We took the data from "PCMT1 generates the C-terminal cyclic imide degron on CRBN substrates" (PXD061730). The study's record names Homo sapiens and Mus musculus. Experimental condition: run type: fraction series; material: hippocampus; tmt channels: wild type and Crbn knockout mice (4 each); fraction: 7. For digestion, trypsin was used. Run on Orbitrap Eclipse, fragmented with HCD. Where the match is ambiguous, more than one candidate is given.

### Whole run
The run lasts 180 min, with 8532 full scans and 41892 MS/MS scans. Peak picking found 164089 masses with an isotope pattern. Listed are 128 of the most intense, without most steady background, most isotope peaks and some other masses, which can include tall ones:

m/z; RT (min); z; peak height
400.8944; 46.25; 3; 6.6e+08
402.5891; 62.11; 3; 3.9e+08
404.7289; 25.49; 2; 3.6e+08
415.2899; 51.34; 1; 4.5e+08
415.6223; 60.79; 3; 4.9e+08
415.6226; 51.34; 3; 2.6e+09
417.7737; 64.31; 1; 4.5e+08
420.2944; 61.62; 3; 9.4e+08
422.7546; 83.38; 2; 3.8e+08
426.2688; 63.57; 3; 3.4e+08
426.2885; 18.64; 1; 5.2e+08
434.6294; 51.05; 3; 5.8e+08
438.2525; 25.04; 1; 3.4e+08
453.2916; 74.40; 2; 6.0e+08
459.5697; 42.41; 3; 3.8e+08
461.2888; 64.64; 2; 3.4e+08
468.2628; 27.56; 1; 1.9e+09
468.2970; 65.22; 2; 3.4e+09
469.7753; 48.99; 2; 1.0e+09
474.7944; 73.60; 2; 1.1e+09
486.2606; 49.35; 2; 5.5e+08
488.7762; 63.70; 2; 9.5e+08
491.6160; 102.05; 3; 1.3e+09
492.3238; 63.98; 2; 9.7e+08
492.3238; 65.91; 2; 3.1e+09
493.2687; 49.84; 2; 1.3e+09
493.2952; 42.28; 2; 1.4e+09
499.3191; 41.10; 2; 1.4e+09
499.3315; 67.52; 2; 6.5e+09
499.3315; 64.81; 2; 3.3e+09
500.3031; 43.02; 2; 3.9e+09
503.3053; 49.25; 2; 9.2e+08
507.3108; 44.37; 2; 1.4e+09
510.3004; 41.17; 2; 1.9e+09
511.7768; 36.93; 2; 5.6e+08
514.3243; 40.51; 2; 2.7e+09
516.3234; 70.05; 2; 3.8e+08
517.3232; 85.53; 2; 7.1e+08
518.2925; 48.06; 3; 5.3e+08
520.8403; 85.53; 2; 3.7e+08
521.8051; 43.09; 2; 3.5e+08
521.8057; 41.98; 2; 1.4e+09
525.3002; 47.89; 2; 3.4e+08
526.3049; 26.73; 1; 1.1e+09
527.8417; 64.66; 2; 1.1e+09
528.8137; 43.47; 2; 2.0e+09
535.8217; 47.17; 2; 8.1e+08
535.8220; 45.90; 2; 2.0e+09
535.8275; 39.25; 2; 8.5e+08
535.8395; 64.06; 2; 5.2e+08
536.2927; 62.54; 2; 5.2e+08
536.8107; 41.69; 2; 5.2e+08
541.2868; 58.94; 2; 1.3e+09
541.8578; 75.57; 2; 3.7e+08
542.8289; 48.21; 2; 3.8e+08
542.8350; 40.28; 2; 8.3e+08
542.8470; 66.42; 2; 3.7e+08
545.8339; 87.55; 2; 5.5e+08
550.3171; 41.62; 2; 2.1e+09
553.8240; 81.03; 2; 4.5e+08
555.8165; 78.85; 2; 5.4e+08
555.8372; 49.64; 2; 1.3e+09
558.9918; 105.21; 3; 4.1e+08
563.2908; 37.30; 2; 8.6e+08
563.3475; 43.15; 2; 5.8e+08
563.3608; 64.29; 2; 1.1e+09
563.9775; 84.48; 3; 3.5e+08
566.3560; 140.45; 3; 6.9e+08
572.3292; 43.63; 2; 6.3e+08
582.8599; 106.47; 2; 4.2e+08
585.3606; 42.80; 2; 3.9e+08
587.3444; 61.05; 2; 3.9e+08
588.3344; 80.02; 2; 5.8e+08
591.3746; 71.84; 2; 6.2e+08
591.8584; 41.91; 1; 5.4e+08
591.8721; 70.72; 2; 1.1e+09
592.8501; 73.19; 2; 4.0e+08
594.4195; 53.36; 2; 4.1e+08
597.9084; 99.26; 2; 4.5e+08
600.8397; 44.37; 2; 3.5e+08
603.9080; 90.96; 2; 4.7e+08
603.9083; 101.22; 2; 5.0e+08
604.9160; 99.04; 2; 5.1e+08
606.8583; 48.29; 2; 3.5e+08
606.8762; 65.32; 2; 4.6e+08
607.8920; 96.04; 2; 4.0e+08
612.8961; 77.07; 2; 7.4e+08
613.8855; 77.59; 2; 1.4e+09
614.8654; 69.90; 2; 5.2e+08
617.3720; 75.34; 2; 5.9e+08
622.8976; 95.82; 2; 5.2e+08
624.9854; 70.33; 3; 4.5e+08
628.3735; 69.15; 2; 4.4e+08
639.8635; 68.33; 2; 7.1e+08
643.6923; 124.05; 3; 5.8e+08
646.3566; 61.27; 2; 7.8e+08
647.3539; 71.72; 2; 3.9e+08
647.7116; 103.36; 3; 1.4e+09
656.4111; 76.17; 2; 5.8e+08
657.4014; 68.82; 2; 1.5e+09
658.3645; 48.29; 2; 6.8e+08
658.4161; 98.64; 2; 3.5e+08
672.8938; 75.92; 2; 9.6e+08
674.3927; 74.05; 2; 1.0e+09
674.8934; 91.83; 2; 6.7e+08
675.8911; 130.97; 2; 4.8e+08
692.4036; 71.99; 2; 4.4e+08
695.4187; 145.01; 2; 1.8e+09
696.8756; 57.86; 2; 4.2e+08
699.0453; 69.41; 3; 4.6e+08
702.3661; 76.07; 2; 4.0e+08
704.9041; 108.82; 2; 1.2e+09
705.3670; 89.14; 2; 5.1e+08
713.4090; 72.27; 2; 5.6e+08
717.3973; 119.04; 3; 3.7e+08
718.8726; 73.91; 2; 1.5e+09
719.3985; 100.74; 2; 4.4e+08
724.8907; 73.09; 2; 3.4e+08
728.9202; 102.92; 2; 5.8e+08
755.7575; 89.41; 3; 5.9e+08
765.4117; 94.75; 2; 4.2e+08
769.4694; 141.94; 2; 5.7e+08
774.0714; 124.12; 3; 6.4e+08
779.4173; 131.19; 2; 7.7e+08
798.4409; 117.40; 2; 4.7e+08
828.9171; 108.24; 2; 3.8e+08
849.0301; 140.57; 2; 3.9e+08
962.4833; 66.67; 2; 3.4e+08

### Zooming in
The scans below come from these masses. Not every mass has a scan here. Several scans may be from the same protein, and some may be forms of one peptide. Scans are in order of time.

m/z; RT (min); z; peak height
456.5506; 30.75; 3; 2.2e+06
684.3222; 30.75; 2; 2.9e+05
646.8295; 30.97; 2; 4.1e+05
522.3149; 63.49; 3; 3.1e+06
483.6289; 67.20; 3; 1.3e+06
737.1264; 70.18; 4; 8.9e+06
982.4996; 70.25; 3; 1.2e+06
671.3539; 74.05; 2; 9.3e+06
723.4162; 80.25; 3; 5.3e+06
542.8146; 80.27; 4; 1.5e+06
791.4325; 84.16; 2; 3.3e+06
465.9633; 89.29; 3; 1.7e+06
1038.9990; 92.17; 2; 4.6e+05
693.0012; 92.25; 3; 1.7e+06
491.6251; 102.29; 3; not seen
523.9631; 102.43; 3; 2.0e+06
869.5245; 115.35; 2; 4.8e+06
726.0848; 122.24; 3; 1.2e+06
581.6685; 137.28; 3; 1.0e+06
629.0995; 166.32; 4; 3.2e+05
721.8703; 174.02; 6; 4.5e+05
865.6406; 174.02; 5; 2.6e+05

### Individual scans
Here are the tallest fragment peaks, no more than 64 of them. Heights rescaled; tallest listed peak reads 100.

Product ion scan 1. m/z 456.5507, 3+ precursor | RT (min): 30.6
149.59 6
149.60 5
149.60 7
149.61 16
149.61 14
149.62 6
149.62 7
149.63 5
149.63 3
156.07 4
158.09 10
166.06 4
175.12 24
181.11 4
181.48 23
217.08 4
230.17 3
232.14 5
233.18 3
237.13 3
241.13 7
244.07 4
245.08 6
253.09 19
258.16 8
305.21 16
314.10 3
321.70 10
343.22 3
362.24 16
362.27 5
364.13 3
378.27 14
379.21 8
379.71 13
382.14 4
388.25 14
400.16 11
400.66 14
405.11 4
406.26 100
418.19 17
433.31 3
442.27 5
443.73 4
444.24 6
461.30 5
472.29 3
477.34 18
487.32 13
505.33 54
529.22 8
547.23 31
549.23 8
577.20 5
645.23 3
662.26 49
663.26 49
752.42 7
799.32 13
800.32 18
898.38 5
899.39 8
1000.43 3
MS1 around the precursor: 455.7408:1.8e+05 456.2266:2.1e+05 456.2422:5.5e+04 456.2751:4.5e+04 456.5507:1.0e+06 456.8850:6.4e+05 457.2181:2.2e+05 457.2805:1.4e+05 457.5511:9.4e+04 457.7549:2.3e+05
Rank 1: [TMTpro]-TVHDEC[Carbamidomethyl]M[Oxidation]R (almost certain, 99%)
Source protein: Diacylglycerol kinase epsilon (Dgke, Q9R1C6)
Interpreted peaks:
y1-17 158.09
y1 175.12
y2-64 258.16
intact tag 305.21
b3^2 321.70
int HDE-18 364.13
a1 378.27
b4^2 379.21
int HDE 382.14
int DEC[Carbamidomethyl] 405.11
b1 406.26
y3-64 418.19
b5^2 443.73
a2 477.34
b2-18 487.32
b2 505.33
y4-64 547.23
y5-64 662.26
y6-64 799.32
y7-64 898.38

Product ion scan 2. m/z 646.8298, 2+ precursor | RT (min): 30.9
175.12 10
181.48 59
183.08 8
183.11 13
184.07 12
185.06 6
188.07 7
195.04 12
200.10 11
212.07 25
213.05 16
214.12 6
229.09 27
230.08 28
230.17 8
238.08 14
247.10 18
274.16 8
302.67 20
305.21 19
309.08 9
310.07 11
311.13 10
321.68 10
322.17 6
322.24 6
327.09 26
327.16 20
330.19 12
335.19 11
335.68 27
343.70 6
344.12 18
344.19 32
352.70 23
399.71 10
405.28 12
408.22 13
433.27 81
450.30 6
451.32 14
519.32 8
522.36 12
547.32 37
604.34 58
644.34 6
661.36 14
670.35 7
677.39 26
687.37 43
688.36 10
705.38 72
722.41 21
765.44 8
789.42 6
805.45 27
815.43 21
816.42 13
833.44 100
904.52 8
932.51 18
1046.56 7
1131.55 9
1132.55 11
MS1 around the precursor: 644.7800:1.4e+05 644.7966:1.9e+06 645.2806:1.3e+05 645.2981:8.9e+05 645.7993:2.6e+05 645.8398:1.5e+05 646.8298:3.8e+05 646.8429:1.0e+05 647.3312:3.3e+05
Rank 1: [TMTpro]-QNGTQVNNN (almost certain, 99%)
Source protein: Neurabin-1 (Ppp1r9a, H3BJD6)
Interpreted peaks:
int VN 214.12
y2-18 229.09
y2-17 230.08
y2 247.10
intact tag 305.21
y3-17 344.12
a1 405.28
b1 433.27
a2 519.32
b2 547.32
b3 604.34
a4 677.39
b4-18 687.37
b4-17 688.36
b4 705.38
a5 805.45
b5-18 815.43
b5-17 816.42
b5 833.44
a6 904.52
b6 932.51
b7 1046.56

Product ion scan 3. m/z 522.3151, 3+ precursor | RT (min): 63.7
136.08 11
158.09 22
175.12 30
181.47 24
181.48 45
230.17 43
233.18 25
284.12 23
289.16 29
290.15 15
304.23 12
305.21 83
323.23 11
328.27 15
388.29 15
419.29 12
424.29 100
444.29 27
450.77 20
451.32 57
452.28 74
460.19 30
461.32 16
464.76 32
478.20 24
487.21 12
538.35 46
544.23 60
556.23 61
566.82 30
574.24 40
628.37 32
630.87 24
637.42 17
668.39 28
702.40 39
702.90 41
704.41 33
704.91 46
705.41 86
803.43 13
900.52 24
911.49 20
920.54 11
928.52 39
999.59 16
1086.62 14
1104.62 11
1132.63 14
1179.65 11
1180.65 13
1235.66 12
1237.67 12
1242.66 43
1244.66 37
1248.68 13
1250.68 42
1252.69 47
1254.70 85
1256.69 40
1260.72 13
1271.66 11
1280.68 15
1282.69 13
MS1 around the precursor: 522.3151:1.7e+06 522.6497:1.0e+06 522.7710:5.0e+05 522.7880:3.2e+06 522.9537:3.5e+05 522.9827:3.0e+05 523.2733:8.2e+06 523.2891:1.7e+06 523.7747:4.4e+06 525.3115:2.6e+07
Rank 1: [TMTpro]-RPSPGEVSK[TMTpro] (highly likely, 90%)
Source protein: Neurabin-1 (Ppp1r9a, H3BJD6)
Interpreted peaks:
intact tag 305.21
y1 451.32
b1 461.32
b6^2 464.76
y2 538.35
b3-17 628.37
y3 637.42
a6 900.52
b6-17 911.49
y6 920.54
b6 928.52
y8 1104.62

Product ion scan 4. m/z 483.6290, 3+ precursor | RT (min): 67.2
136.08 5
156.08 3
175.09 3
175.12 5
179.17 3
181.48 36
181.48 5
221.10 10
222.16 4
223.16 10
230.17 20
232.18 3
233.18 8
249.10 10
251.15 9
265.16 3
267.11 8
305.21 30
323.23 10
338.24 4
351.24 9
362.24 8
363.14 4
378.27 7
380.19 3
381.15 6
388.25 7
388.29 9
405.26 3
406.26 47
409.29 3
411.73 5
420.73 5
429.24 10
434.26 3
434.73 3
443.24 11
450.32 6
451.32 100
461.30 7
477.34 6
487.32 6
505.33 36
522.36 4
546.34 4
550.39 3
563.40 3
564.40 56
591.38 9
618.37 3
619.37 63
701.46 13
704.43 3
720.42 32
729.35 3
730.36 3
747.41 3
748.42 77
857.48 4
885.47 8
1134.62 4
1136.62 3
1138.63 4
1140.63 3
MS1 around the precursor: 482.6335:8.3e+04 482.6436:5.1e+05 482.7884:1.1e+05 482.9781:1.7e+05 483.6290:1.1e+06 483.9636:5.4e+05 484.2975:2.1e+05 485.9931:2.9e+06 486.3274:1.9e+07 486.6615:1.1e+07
Rank 1: [TMTpro]-TVNEHLK[TMTpro] (almost certain, 99%)
Source protein: Neurabin-1 (Ppp1r9a, H3BJD6)
Interpreted peaks:
int HL-28 223.16
int EH-18 249.10
int HL 251.15
int EH 267.11
intact tag 305.21
y3^2 351.24
int NEH-18 363.14
a1 378.27
int EHL 380.19
int NEH 381.15
b1 406.26
b5-17^2 434.73
b5^2 443.24
y1 451.32
a2 477.34
b2-18 487.32
b2 505.33
y2 564.40
a3 591.38
b3 619.37
y3 701.46
a4 720.42
b4 748.42
a5 857.48
b5 885.47

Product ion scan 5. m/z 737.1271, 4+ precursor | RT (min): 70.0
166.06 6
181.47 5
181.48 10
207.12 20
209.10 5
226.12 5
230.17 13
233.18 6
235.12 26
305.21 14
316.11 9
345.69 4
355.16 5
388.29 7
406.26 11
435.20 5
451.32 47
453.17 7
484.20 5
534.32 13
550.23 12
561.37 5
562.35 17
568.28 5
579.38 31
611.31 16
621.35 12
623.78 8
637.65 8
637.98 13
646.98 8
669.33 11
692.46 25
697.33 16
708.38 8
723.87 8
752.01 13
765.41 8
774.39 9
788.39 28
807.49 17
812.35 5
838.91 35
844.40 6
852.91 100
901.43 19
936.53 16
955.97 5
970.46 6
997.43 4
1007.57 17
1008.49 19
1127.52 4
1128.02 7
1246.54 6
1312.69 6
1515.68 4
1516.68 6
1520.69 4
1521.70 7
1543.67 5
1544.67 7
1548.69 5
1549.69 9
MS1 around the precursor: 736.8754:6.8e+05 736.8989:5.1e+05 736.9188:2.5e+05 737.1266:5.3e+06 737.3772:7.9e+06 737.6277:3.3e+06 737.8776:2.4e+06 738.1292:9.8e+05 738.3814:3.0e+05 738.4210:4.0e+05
Rank 1: [TMTpro]-TQSSGQDGRPQEEPHAEDLQK[TMTpro] (almost certain, 99%)
Source protein: Phosphatidylinositol 4-phosphate 5-kinase type-1 gamma (Pip5k1c, O70161)
Interpreted peaks:
int PH-28 207.12
int HA 209.10
int PQ 226.12
int PH 235.12
intact tag 305.21
int AED 316.11
int PQE 355.16
b1 406.26
int EPHA 435.20
y1 451.32
int HAED 453.17
int PQEE 484.20
b2 534.32
int PHAED 550.23
y2-18 561.37
y2-17 562.35
y2 579.38
b9^2 611.31
b3 621.35
b15^3 646.98
y3 692.46
b4 708.38
b11^2 723.87
b18^3 752.01
b5 765.41
b12^2 788.39
y4 807.49
b13-17^2 844.40
b13^2 852.91
b14^2 901.43
y5 936.53
y6 1007.57
b7 1008.49
b18^2 1127.52
b18^2 isotope 1128.02

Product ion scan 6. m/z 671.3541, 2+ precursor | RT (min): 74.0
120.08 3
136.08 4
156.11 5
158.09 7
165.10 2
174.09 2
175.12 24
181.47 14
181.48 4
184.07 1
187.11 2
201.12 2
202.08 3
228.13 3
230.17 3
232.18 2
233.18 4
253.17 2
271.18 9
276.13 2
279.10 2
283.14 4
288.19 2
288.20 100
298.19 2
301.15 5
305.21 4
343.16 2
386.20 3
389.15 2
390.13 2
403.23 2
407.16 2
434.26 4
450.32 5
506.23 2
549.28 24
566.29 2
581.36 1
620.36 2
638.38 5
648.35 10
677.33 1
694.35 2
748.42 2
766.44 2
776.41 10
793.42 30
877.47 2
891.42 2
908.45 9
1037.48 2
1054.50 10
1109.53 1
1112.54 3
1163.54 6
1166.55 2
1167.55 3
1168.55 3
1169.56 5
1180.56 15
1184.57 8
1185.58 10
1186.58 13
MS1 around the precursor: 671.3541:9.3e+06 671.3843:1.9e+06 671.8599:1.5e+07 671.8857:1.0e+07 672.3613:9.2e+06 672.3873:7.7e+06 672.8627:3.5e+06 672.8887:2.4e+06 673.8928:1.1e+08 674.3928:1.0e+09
Rank 1: [TMTpro]-EDVQYDLR (almost certain, 99%)
Source protein: Phosphatidylinositol 4-phosphate 5-kinase type-1 gamma (Pip5k1c, O70161)
Interpreted peaks:
Y immonium 136.08
y1-17 158.09
y1 175.12
int VQ 228.13
y2-17 271.18
int YD 279.10
y2 288.20
intact tag 305.21
int DVQ 343.16
y3-17 386.20
y3 403.23
int QYD 407.16
b1 434.26
int DVQY 506.23
b2 549.28
y4 566.29
a3 620.36
b3 648.35
y5-17 677.33
y5 694.35
a4 748.42
b4 776.41
y6 793.42
y7-17 891.42
y7 908.45
b6-17 1037.48
b6 1054.50

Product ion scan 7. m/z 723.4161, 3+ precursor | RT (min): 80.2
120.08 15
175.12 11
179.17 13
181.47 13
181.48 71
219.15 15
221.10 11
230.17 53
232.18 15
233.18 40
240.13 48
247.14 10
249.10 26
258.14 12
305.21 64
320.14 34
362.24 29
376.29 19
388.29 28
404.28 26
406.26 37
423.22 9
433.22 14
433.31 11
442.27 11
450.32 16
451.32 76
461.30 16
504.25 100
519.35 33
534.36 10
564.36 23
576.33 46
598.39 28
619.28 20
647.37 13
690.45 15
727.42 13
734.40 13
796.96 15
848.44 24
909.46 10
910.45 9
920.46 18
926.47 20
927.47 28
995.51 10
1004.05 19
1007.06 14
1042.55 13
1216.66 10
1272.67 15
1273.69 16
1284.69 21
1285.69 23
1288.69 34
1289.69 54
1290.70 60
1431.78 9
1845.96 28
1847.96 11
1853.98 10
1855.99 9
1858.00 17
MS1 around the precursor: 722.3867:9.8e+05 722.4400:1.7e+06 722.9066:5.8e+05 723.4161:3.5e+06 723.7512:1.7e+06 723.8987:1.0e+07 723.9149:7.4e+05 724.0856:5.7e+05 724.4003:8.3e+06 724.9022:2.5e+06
Rank 1: [TMTpro]-GVDASGETTYK[TMTpro]K[TMTpro] (almost certain, 99%)
Source protein: Phosphatidylinositol 4-phosphate 5-kinase type-1 gamma (Pip5k1c, O70161)
Interpreted peaks:
intact tag 305.21
b1 362.24
a2 433.31
y1 451.32
b2 461.30
b3 576.33
b4 647.37
b5 734.40
y9^2 796.96
b7 920.46

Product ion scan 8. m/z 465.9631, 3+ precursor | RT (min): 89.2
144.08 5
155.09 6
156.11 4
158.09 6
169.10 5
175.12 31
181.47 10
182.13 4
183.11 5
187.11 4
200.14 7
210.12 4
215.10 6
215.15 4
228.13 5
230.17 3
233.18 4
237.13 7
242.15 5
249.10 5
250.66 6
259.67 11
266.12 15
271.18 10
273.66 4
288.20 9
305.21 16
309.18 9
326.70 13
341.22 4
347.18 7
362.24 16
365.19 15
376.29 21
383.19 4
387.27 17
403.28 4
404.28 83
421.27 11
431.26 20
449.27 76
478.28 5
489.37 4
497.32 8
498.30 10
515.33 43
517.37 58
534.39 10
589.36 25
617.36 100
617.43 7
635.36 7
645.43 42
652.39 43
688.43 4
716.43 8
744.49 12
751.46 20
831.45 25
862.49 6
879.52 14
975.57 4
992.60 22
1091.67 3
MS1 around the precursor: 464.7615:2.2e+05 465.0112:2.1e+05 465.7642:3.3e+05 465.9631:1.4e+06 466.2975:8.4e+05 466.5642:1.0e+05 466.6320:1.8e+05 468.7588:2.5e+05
Rank 1: [TMTpro]-VLQVHQVLR (almost certain, 99%)
Source protein: Ubiquitin-associated domain-containing protein 2 (Ubac2, Q8R1K1)
Interpreted peaks:
y1-17 158.09
y1 175.12
int QV-28 200.14
int QV 228.13
int VH 237.13
int LQ 242.15
int HQ 266.12
y2-17 271.18
y2 288.20
intact tag 305.21
y5^2 326.70
int LQV 341.22
int QVH 365.19
a1 376.29
y3 387.27
b1 404.28
int LQVH 478.28
a2 489.37
y4-18 497.32
y4-17 498.30
y4 515.33
b2 517.37
a3 617.43
y5-17 635.36
b3 645.43
y5 652.39
b4 744.49
y6 751.46
y7-17 862.49
y7 879.52
y8-17 975.57
y8 992.60

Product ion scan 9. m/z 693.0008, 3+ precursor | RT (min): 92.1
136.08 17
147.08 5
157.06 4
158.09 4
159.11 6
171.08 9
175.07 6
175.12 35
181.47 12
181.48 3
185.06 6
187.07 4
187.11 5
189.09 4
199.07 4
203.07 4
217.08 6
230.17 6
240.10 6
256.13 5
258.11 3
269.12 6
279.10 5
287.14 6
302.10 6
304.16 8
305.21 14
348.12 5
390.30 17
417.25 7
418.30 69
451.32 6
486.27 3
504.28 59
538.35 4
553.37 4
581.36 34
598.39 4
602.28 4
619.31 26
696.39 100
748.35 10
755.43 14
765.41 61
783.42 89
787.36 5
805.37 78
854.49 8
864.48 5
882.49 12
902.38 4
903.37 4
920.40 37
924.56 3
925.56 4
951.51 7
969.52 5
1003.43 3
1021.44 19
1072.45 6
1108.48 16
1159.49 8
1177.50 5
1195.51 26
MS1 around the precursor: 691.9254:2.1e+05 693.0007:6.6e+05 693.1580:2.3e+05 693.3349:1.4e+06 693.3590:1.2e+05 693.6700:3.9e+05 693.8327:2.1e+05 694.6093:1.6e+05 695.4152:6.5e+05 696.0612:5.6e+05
Rank 1: [TMTpro]-LYDSVSSTDGEDSLER (almost certain, 99%)
Source protein: Neurabin-1 (Ppp1r9a, H3BJD6)
Interpreted peaks:
Y immonium 136.08
int SS-28 147.08
int SS-18 157.06
y1-17 158.09
int SV-28 159.11
int ST-18 171.08
int SS 175.07
y1 175.12
int DS-18 185.06
int GE 187.07
int SV 187.11
int ST 189.09
int TD-18 199.07
int DS 203.07
int TD 217.08
int YD 279.10
y2-17 287.14
int DGE 302.10
y2 304.16
intact tag 305.21
a1 390.30
y3 417.25
b1 418.30
y4-18 486.27
y4 504.28
a2 553.37
b2 581.36
y5-17 602.28
y5 619.31
b3 696.39
y6 748.35
a4 755.43
b4-18 765.41
b4 783.42
y7-18 787.36
y7 805.37
a5 854.49
b5-18 864.48
b5 882.49
y8-18 902.38
y8-17 903.37
y8 920.40
b6-18 951.51
b6 969.52
y9-18 1003.43
y9 1021.44
y10 1108.48
y11-18 1177.50
y11 1195.51

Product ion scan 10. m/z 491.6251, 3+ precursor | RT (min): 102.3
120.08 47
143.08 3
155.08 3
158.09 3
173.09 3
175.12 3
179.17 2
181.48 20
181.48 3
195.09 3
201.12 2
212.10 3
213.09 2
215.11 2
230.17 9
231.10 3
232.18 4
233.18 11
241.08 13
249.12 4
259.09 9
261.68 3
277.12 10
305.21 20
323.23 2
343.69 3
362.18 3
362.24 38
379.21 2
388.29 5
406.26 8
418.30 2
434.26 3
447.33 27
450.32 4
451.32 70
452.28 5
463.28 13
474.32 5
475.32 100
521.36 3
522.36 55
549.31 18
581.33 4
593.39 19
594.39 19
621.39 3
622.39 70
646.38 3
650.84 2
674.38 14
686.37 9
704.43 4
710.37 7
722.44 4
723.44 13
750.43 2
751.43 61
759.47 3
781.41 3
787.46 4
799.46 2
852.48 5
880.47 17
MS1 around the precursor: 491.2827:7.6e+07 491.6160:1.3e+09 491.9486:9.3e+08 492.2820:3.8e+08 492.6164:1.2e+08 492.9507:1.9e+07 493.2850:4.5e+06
Rank 1: [TMTpro]-GLFEEAAK[TMTpro] (almost certain, 99%)
Source protein: Nuclear pore complex protein Nup93 (Nup93, Q8BJ71)
Interpreted peaks:
F immonium 120.08
int AA 143.08
int EE-28 231.10
int EE-18 241.08
int FE-28 249.12
int EE 259.09
y2^2 261.68
int FE 277.12
intact tag 305.21
b1 362.24
a2 447.33
y1 451.32
b2 475.32
y2 522.36
y3 593.39
a3 594.39
b3 622.39
y4-18 704.43
y4 722.44
a4 723.44
b4 751.43
a5 852.48
b5 880.47

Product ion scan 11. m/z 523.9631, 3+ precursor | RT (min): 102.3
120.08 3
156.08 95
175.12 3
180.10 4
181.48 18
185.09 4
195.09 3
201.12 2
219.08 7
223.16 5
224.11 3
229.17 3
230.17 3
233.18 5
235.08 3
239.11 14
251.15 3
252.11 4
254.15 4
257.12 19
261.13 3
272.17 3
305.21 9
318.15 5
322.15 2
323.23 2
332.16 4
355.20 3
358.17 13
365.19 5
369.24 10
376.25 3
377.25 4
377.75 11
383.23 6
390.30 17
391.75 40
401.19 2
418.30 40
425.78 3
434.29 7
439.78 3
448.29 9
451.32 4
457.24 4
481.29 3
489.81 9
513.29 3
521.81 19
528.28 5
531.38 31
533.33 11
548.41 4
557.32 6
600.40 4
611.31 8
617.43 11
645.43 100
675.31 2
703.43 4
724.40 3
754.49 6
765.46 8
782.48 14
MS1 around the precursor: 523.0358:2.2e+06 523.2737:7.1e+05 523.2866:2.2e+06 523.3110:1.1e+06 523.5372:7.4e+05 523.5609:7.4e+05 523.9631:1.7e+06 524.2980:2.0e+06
Rank 1: [TMTpro]-ILNHIM[Oxidation]AVTTH (highly likely, 90%) or [TMTpro]-LLNHIM[Oxidation]AVTTH (less likely, 5%)
Source protein: NADH dehydrogenase [ubiquinone] iron-sulfur protein 2, mitochondrial (Ndufs2, Q91WD5)
Interpreted peaks for the first candidate:
y1 156.08
int VT 201.12
int M[Oxidation]A 219.08
int HI-28 223.16
int NH-28 224.11
y2-18 239.11
int HI 251.15
int NH 252.11
y2 257.12
int IM[Oxidation] 261.13
intact tag 305.21
int M[Oxidation]AV 318.15
int IM[Oxidation]A 332.16
y3 358.17
int LNH 365.19
b4-17^2 383.23
a1 390.30
b4^2 391.75
b1 418.30
b5-17^2 439.78
b5^2 448.29
y4 457.24
b6-17^2 513.29
b6^2 521.81
y5 528.28
b2 531.38
b7^2 557.32
y6-64 611.31
a3 617.43
b3 645.43
y6 675.31
y7-64 724.40
a4 754.49
b4-17 765.46
b4 782.48

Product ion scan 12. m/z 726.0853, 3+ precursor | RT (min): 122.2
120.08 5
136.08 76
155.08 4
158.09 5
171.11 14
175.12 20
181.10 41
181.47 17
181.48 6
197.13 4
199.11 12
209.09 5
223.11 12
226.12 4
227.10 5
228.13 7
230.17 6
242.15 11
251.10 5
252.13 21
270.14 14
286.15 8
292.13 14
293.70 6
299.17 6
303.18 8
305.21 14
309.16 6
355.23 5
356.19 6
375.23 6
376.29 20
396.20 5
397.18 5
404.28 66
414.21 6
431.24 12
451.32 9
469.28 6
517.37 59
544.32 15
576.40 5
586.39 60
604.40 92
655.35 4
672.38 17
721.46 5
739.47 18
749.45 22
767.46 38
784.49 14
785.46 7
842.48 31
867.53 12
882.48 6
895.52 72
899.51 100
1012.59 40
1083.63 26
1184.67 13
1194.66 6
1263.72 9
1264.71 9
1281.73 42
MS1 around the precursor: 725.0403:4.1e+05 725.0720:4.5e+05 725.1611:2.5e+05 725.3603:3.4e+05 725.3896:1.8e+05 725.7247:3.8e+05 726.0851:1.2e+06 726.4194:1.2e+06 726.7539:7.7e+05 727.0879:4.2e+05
Rank 1: [TMTpro]-VISYQPTALGGLQLQQR (almost certain, 99%)
Source protein: Tenascin-R (Tnr, Q8BYI9)
Interpreted peaks:
Y immonium 136.08
y1-17 158.09
int LG 171.11
y1 175.12
int PT-18 181.10
int PT 199.11
int SY-28 223.11
int QP 226.12
int LGG 228.13
int LQ 242.15
int SY 251.10
int PTA-18 252.13
int PTA 270.14
y2-17 286.15
int YQ 292.13
int GLQ 299.17
y2 303.18
intact tag 305.21
int LQL 355.23
int GGLQ 356.19
a1 376.29
b1 404.28
y3-17 414.21
y3 431.24
b2 517.37
y4 544.32
a3 576.40
b3-18 586.39
b3 604.40
y5-17 655.35
y5 672.38
a4 739.47
b4-18 749.45
b4 767.46
y6 785.46
y7 842.48
a5 867.53
y8-17 882.48
b5 895.52
y8 899.51
y9 1012.59
y10 1083.63
y11 1184.67
y12-18 1263.72
y12-18 isotope 1264.71
y12 1281.73

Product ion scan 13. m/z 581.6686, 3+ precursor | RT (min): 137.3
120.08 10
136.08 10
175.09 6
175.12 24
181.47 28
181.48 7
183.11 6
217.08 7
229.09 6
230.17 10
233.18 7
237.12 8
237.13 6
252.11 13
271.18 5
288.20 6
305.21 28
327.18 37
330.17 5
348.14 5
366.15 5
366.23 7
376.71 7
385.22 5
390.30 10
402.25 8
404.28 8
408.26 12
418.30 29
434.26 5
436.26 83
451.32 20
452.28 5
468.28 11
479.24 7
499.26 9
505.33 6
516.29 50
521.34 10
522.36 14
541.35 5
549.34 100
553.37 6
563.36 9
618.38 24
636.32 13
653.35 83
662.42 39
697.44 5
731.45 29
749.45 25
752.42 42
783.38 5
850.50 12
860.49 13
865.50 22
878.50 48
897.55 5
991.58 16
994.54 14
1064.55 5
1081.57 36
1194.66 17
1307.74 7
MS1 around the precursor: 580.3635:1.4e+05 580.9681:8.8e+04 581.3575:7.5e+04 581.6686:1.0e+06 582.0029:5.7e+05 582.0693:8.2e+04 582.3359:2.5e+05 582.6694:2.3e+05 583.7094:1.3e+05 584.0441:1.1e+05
Rank 1: [TMTpro]-MIISELVHNNLR (almost certain, 99%)
Source protein: Adhesion G protein-coupled receptor L1 (Adgrl1, Q80TR1) (or a close relative)
Interpreted peaks:
y1 175.12
int SE 217.08
int NN 229.09
int VH 237.13
int HN 252.11
y2-17 271.18
y2 288.20
intact tag 305.21
y5^2 327.18
int ISE 330.17
int HNN 366.15
y6^2 376.71
y3-17 385.22
y3 402.25
a1 408.26
b1 436.26
int HNNL 479.24
y4-17 499.26
y4 516.29
a2 521.34
b2 549.34
y5-17 636.32
y5 653.35
b3 662.42
b4-18 731.45
b4 749.45
y6 752.42
a5 850.50
b5-18 860.49
y7 865.50
b5 878.50
b6 991.58
y8 994.54
y9-17 1064.55
y9 1081.57
y10 1194.66
y11 1307.74

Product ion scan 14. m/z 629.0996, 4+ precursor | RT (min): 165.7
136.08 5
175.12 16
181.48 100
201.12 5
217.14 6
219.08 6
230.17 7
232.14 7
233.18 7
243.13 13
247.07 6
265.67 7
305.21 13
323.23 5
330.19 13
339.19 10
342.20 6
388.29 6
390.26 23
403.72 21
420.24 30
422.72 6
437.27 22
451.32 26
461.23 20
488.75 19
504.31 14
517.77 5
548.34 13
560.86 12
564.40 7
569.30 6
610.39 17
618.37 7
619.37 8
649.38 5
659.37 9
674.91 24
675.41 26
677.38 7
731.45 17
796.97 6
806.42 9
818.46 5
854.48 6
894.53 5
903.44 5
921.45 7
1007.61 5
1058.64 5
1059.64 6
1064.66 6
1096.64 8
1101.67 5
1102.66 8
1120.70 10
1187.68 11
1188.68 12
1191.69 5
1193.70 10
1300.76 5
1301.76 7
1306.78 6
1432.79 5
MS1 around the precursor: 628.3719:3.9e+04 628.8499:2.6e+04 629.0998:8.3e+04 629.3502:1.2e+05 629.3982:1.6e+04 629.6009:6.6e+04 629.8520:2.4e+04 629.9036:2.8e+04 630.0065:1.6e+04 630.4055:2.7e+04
Rank 1: DK[TMTpro]EEDMLEVLLDATK[TMTpro]R (almost certain, 99%)
Source protein: Tenascin-R (Tnr, Q8BYI9)
Interpreted peaks:
y1 175.12
b2-18^2 265.67
intact tag 305.21
b3-18^2 330.19
b3^2 339.19
int LEV 342.20
y4^2 390.26
b4^2 403.72
b5^2 461.23
y6^2 504.31
b2 548.34
y7^2 560.86
y8^2 610.39
a3 649.38
b3-18 659.37
y9^2 674.91
y9^2 isotope 675.41
b3 677.38
y10^2 731.45
y11^2 796.97
b4 806.42
y12^2 854.48
y5 894.53
b5-18 903.44
b5 921.45
y7 1120.70

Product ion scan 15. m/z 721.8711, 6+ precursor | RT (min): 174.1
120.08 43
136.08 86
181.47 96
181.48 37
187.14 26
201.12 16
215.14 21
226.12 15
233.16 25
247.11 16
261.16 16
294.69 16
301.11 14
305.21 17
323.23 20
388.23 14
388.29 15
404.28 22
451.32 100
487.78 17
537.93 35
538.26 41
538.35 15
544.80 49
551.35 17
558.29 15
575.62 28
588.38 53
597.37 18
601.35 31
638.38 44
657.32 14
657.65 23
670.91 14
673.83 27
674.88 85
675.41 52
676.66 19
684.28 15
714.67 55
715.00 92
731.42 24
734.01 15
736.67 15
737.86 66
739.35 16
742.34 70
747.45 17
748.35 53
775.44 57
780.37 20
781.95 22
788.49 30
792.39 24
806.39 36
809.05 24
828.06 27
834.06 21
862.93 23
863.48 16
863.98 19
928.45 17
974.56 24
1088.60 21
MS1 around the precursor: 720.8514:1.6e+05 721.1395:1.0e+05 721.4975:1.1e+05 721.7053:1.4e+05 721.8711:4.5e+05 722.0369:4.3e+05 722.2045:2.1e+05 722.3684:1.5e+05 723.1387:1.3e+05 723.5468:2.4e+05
Rank 1: [TMTpro]-VFSHPQDC[Carbamidomethyl]AQHLMNGDTLSGVYTIFLNGELSHK[TMTpro] isolated at M+2 (highly likely, 95%)
Source protein: Tenascin-R (Tnr, Q8BYI9)
Interpreted peaks:
F immonium 120.08
Y immonium 136.08
int TL-28 187.14
int LS 201.12
int TL 215.14
int PQ 226.12
int IF-28 233.16
int IF 261.16
y2^2 294.69
int NGE 301.11
intact tag 305.21
b4^2 388.23
b1 404.28
y1 451.32
y6^2 487.78
b11^3 537.93
b11^3 isotope 538.26
y7^2 544.80
b2 551.35
b7^2 558.29
b12^3 575.62
y2 588.38
y8^2 601.35
b3 638.38
b14^3 657.32
b14^3 isotope 657.65
b9^2 673.83
y9^2 674.88
y3 675.41
b16^3 714.67
b16^3 isotope 715.00
y10^2 731.42
b10^2 737.86
a4 747.45
b17^3 748.35
b4 775.44
y11^2 781.95
y4 788.49
b11^2 806.39
b20^3 834.06
b12^2 862.93
y12^2 863.48
y12^2 isotope 863.98
b13^2 928.45
y6 974.56
y7 1088.60

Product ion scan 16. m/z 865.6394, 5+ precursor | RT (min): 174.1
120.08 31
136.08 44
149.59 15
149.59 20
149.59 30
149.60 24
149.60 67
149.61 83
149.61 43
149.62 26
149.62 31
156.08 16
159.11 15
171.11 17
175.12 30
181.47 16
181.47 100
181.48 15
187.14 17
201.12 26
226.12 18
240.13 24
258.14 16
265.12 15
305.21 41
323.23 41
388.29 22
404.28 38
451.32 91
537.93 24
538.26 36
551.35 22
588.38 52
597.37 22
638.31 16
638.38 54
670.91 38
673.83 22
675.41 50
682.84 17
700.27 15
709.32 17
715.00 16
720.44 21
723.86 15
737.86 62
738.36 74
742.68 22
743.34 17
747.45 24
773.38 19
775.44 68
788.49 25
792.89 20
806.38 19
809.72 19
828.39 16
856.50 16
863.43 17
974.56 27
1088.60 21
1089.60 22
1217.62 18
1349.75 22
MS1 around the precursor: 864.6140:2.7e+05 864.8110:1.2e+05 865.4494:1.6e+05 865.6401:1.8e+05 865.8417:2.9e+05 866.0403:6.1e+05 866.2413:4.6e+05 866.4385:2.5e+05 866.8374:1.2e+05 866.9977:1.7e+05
Rank 1: [TMTpro]-VFSHPQDC[Carbamidomethyl]AQHLMNGDTLSGVYTIFLNGELSHK[TMTpro] (highly likely, 90%)
Source protein: Tenascin-R (Tnr, Q8BYI9)
Interpreted peaks:
F immonium 120.08
Y immonium 136.08
int LSG-18 240.13
int LSG 258.14
intact tag 305.21
b1 404.28
y1 451.32
b11^3 537.93
b11^3 isotope 538.26
b2 551.35
y2 588.38
b8^2 638.31
b3 638.38
b9^2 673.83
y3 675.41
int PQDC[Carbamidomethyl]AQ 700.27
b10^2 737.86
b10^2 isotope 738.36
a4 747.45
b4 775.44
y4 788.49
b11^2 806.38
y6 974.56
y7 1088.60
y7 isotope 1089.60

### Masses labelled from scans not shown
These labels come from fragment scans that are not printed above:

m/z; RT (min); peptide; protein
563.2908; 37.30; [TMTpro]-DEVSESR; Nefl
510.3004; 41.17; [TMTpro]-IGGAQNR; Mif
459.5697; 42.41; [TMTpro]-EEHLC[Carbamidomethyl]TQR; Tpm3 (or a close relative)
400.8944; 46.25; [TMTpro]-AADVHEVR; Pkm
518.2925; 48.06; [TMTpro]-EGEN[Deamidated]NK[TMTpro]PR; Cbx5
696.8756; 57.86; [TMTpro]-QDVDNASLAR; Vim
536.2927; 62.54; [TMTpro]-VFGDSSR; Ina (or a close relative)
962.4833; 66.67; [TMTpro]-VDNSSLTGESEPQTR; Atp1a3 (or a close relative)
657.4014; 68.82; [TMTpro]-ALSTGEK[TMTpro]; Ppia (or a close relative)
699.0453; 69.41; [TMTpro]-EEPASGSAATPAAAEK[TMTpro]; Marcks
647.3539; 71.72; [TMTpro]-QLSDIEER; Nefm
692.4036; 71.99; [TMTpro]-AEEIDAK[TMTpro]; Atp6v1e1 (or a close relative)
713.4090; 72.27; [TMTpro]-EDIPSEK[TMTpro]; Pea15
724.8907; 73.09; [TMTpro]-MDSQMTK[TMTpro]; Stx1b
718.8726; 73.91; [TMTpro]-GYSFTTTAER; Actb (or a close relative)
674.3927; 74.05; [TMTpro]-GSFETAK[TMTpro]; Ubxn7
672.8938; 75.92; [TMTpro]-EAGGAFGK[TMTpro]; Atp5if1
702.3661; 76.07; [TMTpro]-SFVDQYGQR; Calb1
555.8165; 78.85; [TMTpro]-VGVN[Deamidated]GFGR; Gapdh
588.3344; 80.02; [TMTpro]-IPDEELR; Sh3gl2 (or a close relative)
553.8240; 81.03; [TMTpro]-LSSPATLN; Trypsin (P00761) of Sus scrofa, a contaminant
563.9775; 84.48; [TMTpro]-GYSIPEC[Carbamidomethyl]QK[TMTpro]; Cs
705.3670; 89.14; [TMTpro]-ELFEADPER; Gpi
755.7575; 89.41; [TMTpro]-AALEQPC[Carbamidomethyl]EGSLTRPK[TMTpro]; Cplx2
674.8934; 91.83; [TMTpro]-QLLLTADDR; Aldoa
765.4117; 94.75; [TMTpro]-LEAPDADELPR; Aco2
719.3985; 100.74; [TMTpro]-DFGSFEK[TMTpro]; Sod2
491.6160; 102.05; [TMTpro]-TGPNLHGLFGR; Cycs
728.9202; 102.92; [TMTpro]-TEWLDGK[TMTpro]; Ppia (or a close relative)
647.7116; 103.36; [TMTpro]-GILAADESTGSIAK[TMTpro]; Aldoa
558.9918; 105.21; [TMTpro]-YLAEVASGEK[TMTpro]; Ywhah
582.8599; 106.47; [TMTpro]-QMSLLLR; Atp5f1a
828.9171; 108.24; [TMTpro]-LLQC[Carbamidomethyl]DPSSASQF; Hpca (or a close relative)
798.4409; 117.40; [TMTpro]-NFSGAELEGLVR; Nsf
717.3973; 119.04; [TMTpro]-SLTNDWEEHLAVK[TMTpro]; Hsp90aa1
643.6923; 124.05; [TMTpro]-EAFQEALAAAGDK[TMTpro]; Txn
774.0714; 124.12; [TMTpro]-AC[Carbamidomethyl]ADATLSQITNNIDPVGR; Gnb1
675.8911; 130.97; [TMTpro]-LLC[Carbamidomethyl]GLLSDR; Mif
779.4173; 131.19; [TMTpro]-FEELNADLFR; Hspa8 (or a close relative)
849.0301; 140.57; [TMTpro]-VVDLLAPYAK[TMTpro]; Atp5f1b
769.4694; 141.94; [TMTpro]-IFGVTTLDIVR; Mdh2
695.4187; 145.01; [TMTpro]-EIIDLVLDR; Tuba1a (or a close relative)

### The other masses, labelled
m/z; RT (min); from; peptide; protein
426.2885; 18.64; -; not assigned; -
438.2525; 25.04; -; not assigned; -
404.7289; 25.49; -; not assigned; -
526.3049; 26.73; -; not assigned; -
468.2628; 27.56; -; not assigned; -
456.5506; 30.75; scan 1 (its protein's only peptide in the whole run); [TMTpro]-TVHDEC[Carbamidomethyl]M[Oxidation]R; Dgke (rests on one peptide)
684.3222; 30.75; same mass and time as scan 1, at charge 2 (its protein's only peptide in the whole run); [TMTpro]-TVHDEC[Carbamidomethyl]M[Oxidation]R; Dgke (rests on one peptide)
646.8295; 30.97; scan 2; [TMTpro]-QNGTQVNNN; Ppp1r9a
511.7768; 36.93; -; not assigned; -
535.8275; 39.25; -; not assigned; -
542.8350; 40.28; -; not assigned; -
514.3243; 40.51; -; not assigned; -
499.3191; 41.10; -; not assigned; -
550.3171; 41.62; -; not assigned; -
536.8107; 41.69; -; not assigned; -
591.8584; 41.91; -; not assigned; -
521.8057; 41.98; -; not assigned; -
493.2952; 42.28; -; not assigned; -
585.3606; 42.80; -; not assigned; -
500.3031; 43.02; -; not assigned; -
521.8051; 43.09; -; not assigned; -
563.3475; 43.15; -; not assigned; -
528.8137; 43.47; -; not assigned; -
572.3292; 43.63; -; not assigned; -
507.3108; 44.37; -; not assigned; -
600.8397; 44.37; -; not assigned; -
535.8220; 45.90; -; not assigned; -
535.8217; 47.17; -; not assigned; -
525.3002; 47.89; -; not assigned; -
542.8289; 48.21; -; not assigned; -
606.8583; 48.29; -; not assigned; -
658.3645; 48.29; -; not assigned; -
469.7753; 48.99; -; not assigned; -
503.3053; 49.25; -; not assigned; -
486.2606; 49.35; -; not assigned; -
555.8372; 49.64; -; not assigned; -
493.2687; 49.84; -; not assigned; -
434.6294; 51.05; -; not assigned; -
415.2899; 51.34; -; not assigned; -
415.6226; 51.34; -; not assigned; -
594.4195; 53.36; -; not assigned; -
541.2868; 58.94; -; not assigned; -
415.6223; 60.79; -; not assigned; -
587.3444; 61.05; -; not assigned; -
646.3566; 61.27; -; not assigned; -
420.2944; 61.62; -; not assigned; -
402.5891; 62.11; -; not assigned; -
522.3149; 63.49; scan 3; [TMTpro]-RPSPGEVSK[TMTpro]; Ppp1r9a
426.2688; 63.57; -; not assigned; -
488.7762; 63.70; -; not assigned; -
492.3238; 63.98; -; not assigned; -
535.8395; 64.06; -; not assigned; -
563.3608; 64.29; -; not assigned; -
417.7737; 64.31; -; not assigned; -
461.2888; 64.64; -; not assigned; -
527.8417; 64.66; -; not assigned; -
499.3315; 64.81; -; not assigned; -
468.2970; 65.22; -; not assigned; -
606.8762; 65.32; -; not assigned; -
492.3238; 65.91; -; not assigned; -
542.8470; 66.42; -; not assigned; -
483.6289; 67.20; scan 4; [TMTpro]-TVNEHLK[TMTpro]; Ppp1r9a
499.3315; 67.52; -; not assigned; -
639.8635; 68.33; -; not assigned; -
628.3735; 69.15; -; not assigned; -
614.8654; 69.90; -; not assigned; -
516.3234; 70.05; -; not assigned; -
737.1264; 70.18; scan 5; [TMTpro]-TQSSGQDGRPQEEPHAEDLQK[TMTpro]; Pip5k1c
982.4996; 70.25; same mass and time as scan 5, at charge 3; [TMTpro]-TQSSGQDGRPQEEPHAEDLQK[TMTpro]; Pip5k1c
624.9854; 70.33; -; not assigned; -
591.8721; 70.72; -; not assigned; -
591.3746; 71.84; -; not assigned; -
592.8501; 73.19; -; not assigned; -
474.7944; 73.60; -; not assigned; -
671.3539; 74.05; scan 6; [TMTpro]-EDVQYDLR; Pip5k1c
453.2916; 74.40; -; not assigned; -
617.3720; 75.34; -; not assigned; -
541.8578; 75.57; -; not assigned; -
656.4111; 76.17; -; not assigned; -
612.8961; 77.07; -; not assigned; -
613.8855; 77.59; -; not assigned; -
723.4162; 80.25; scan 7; [TMTpro]-GVDASGETTYK[TMTpro]K[TMTpro]; Pip5k1c
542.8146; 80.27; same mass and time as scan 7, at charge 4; [TMTpro]-GVDASGETTYK[TMTpro]K[TMTpro]; Pip5k1c
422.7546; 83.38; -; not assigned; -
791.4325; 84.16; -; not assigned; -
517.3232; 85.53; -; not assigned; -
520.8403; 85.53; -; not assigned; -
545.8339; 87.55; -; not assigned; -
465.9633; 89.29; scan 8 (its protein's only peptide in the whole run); [TMTpro]-VLQVHQVLR; Ubac2 (rests on one peptide)
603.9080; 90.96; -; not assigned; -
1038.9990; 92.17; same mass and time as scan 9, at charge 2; [TMTpro]-LYDSVSSTDGEDSLER; Ppp1r9a
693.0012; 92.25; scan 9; [TMTpro]-LYDSVSSTDGEDSLER; Ppp1r9a
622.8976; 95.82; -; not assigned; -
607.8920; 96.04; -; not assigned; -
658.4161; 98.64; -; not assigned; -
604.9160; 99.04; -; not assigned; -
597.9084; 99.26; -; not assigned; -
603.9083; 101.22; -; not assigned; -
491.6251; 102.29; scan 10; [TMTpro]-GLFEEAAK[TMTpro]; Nup93
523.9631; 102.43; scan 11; [TMTpro]-ILNHIM[Oxidation]AVTTH; Ndufs2
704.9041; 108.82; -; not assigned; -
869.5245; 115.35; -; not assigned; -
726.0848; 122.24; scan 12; [TMTpro]-VISYQPTALGGLQLQQR; Tnr
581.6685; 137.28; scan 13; [TMTpro]-MIISELVHNNLR; Adgrl1 (or a close relative)
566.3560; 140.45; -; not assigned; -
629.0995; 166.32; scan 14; DK[TMTpro]EEDMLEVLLDATK[TMTpro]R; Tnr
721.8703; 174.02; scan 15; [TMTpro]-VFSHPQDC[Carbamidomethyl]AQHLMNGDTLSGVYTIFLNGELSHK[TMTpro] isolated at M+2; Tnr
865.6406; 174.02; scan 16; [TMTpro]-VFSHPQDC[Carbamidomethyl]AQHLMNGDTLSGVYTIFLNGELSHK[TMTpro]; Tnr

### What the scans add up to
- Scans 2, 3, 4 and 9: 4 peptides of Neurabin-1 (Ppp1r9a, H3BJD6). These scans cover residues 746-752, 824-832, 839-847 and 904-919 of its 1292 residues.
- Scans 5, 6 and 7: 3 peptides of Phosphatidylinositol 4-phosphate 5-kinase type-1 gamma (Pip5k1c, O70161). These scans cover residues 62-73, 484-491 and 552-572 of its 661 residues.
- Scans 12, 14, 15 and 16: 3 peptides of Tenascin-R (Tnr, Q8BYI9). These scans cover residues 356-372, 812-827 and 1131-1163 of its 1358 residues.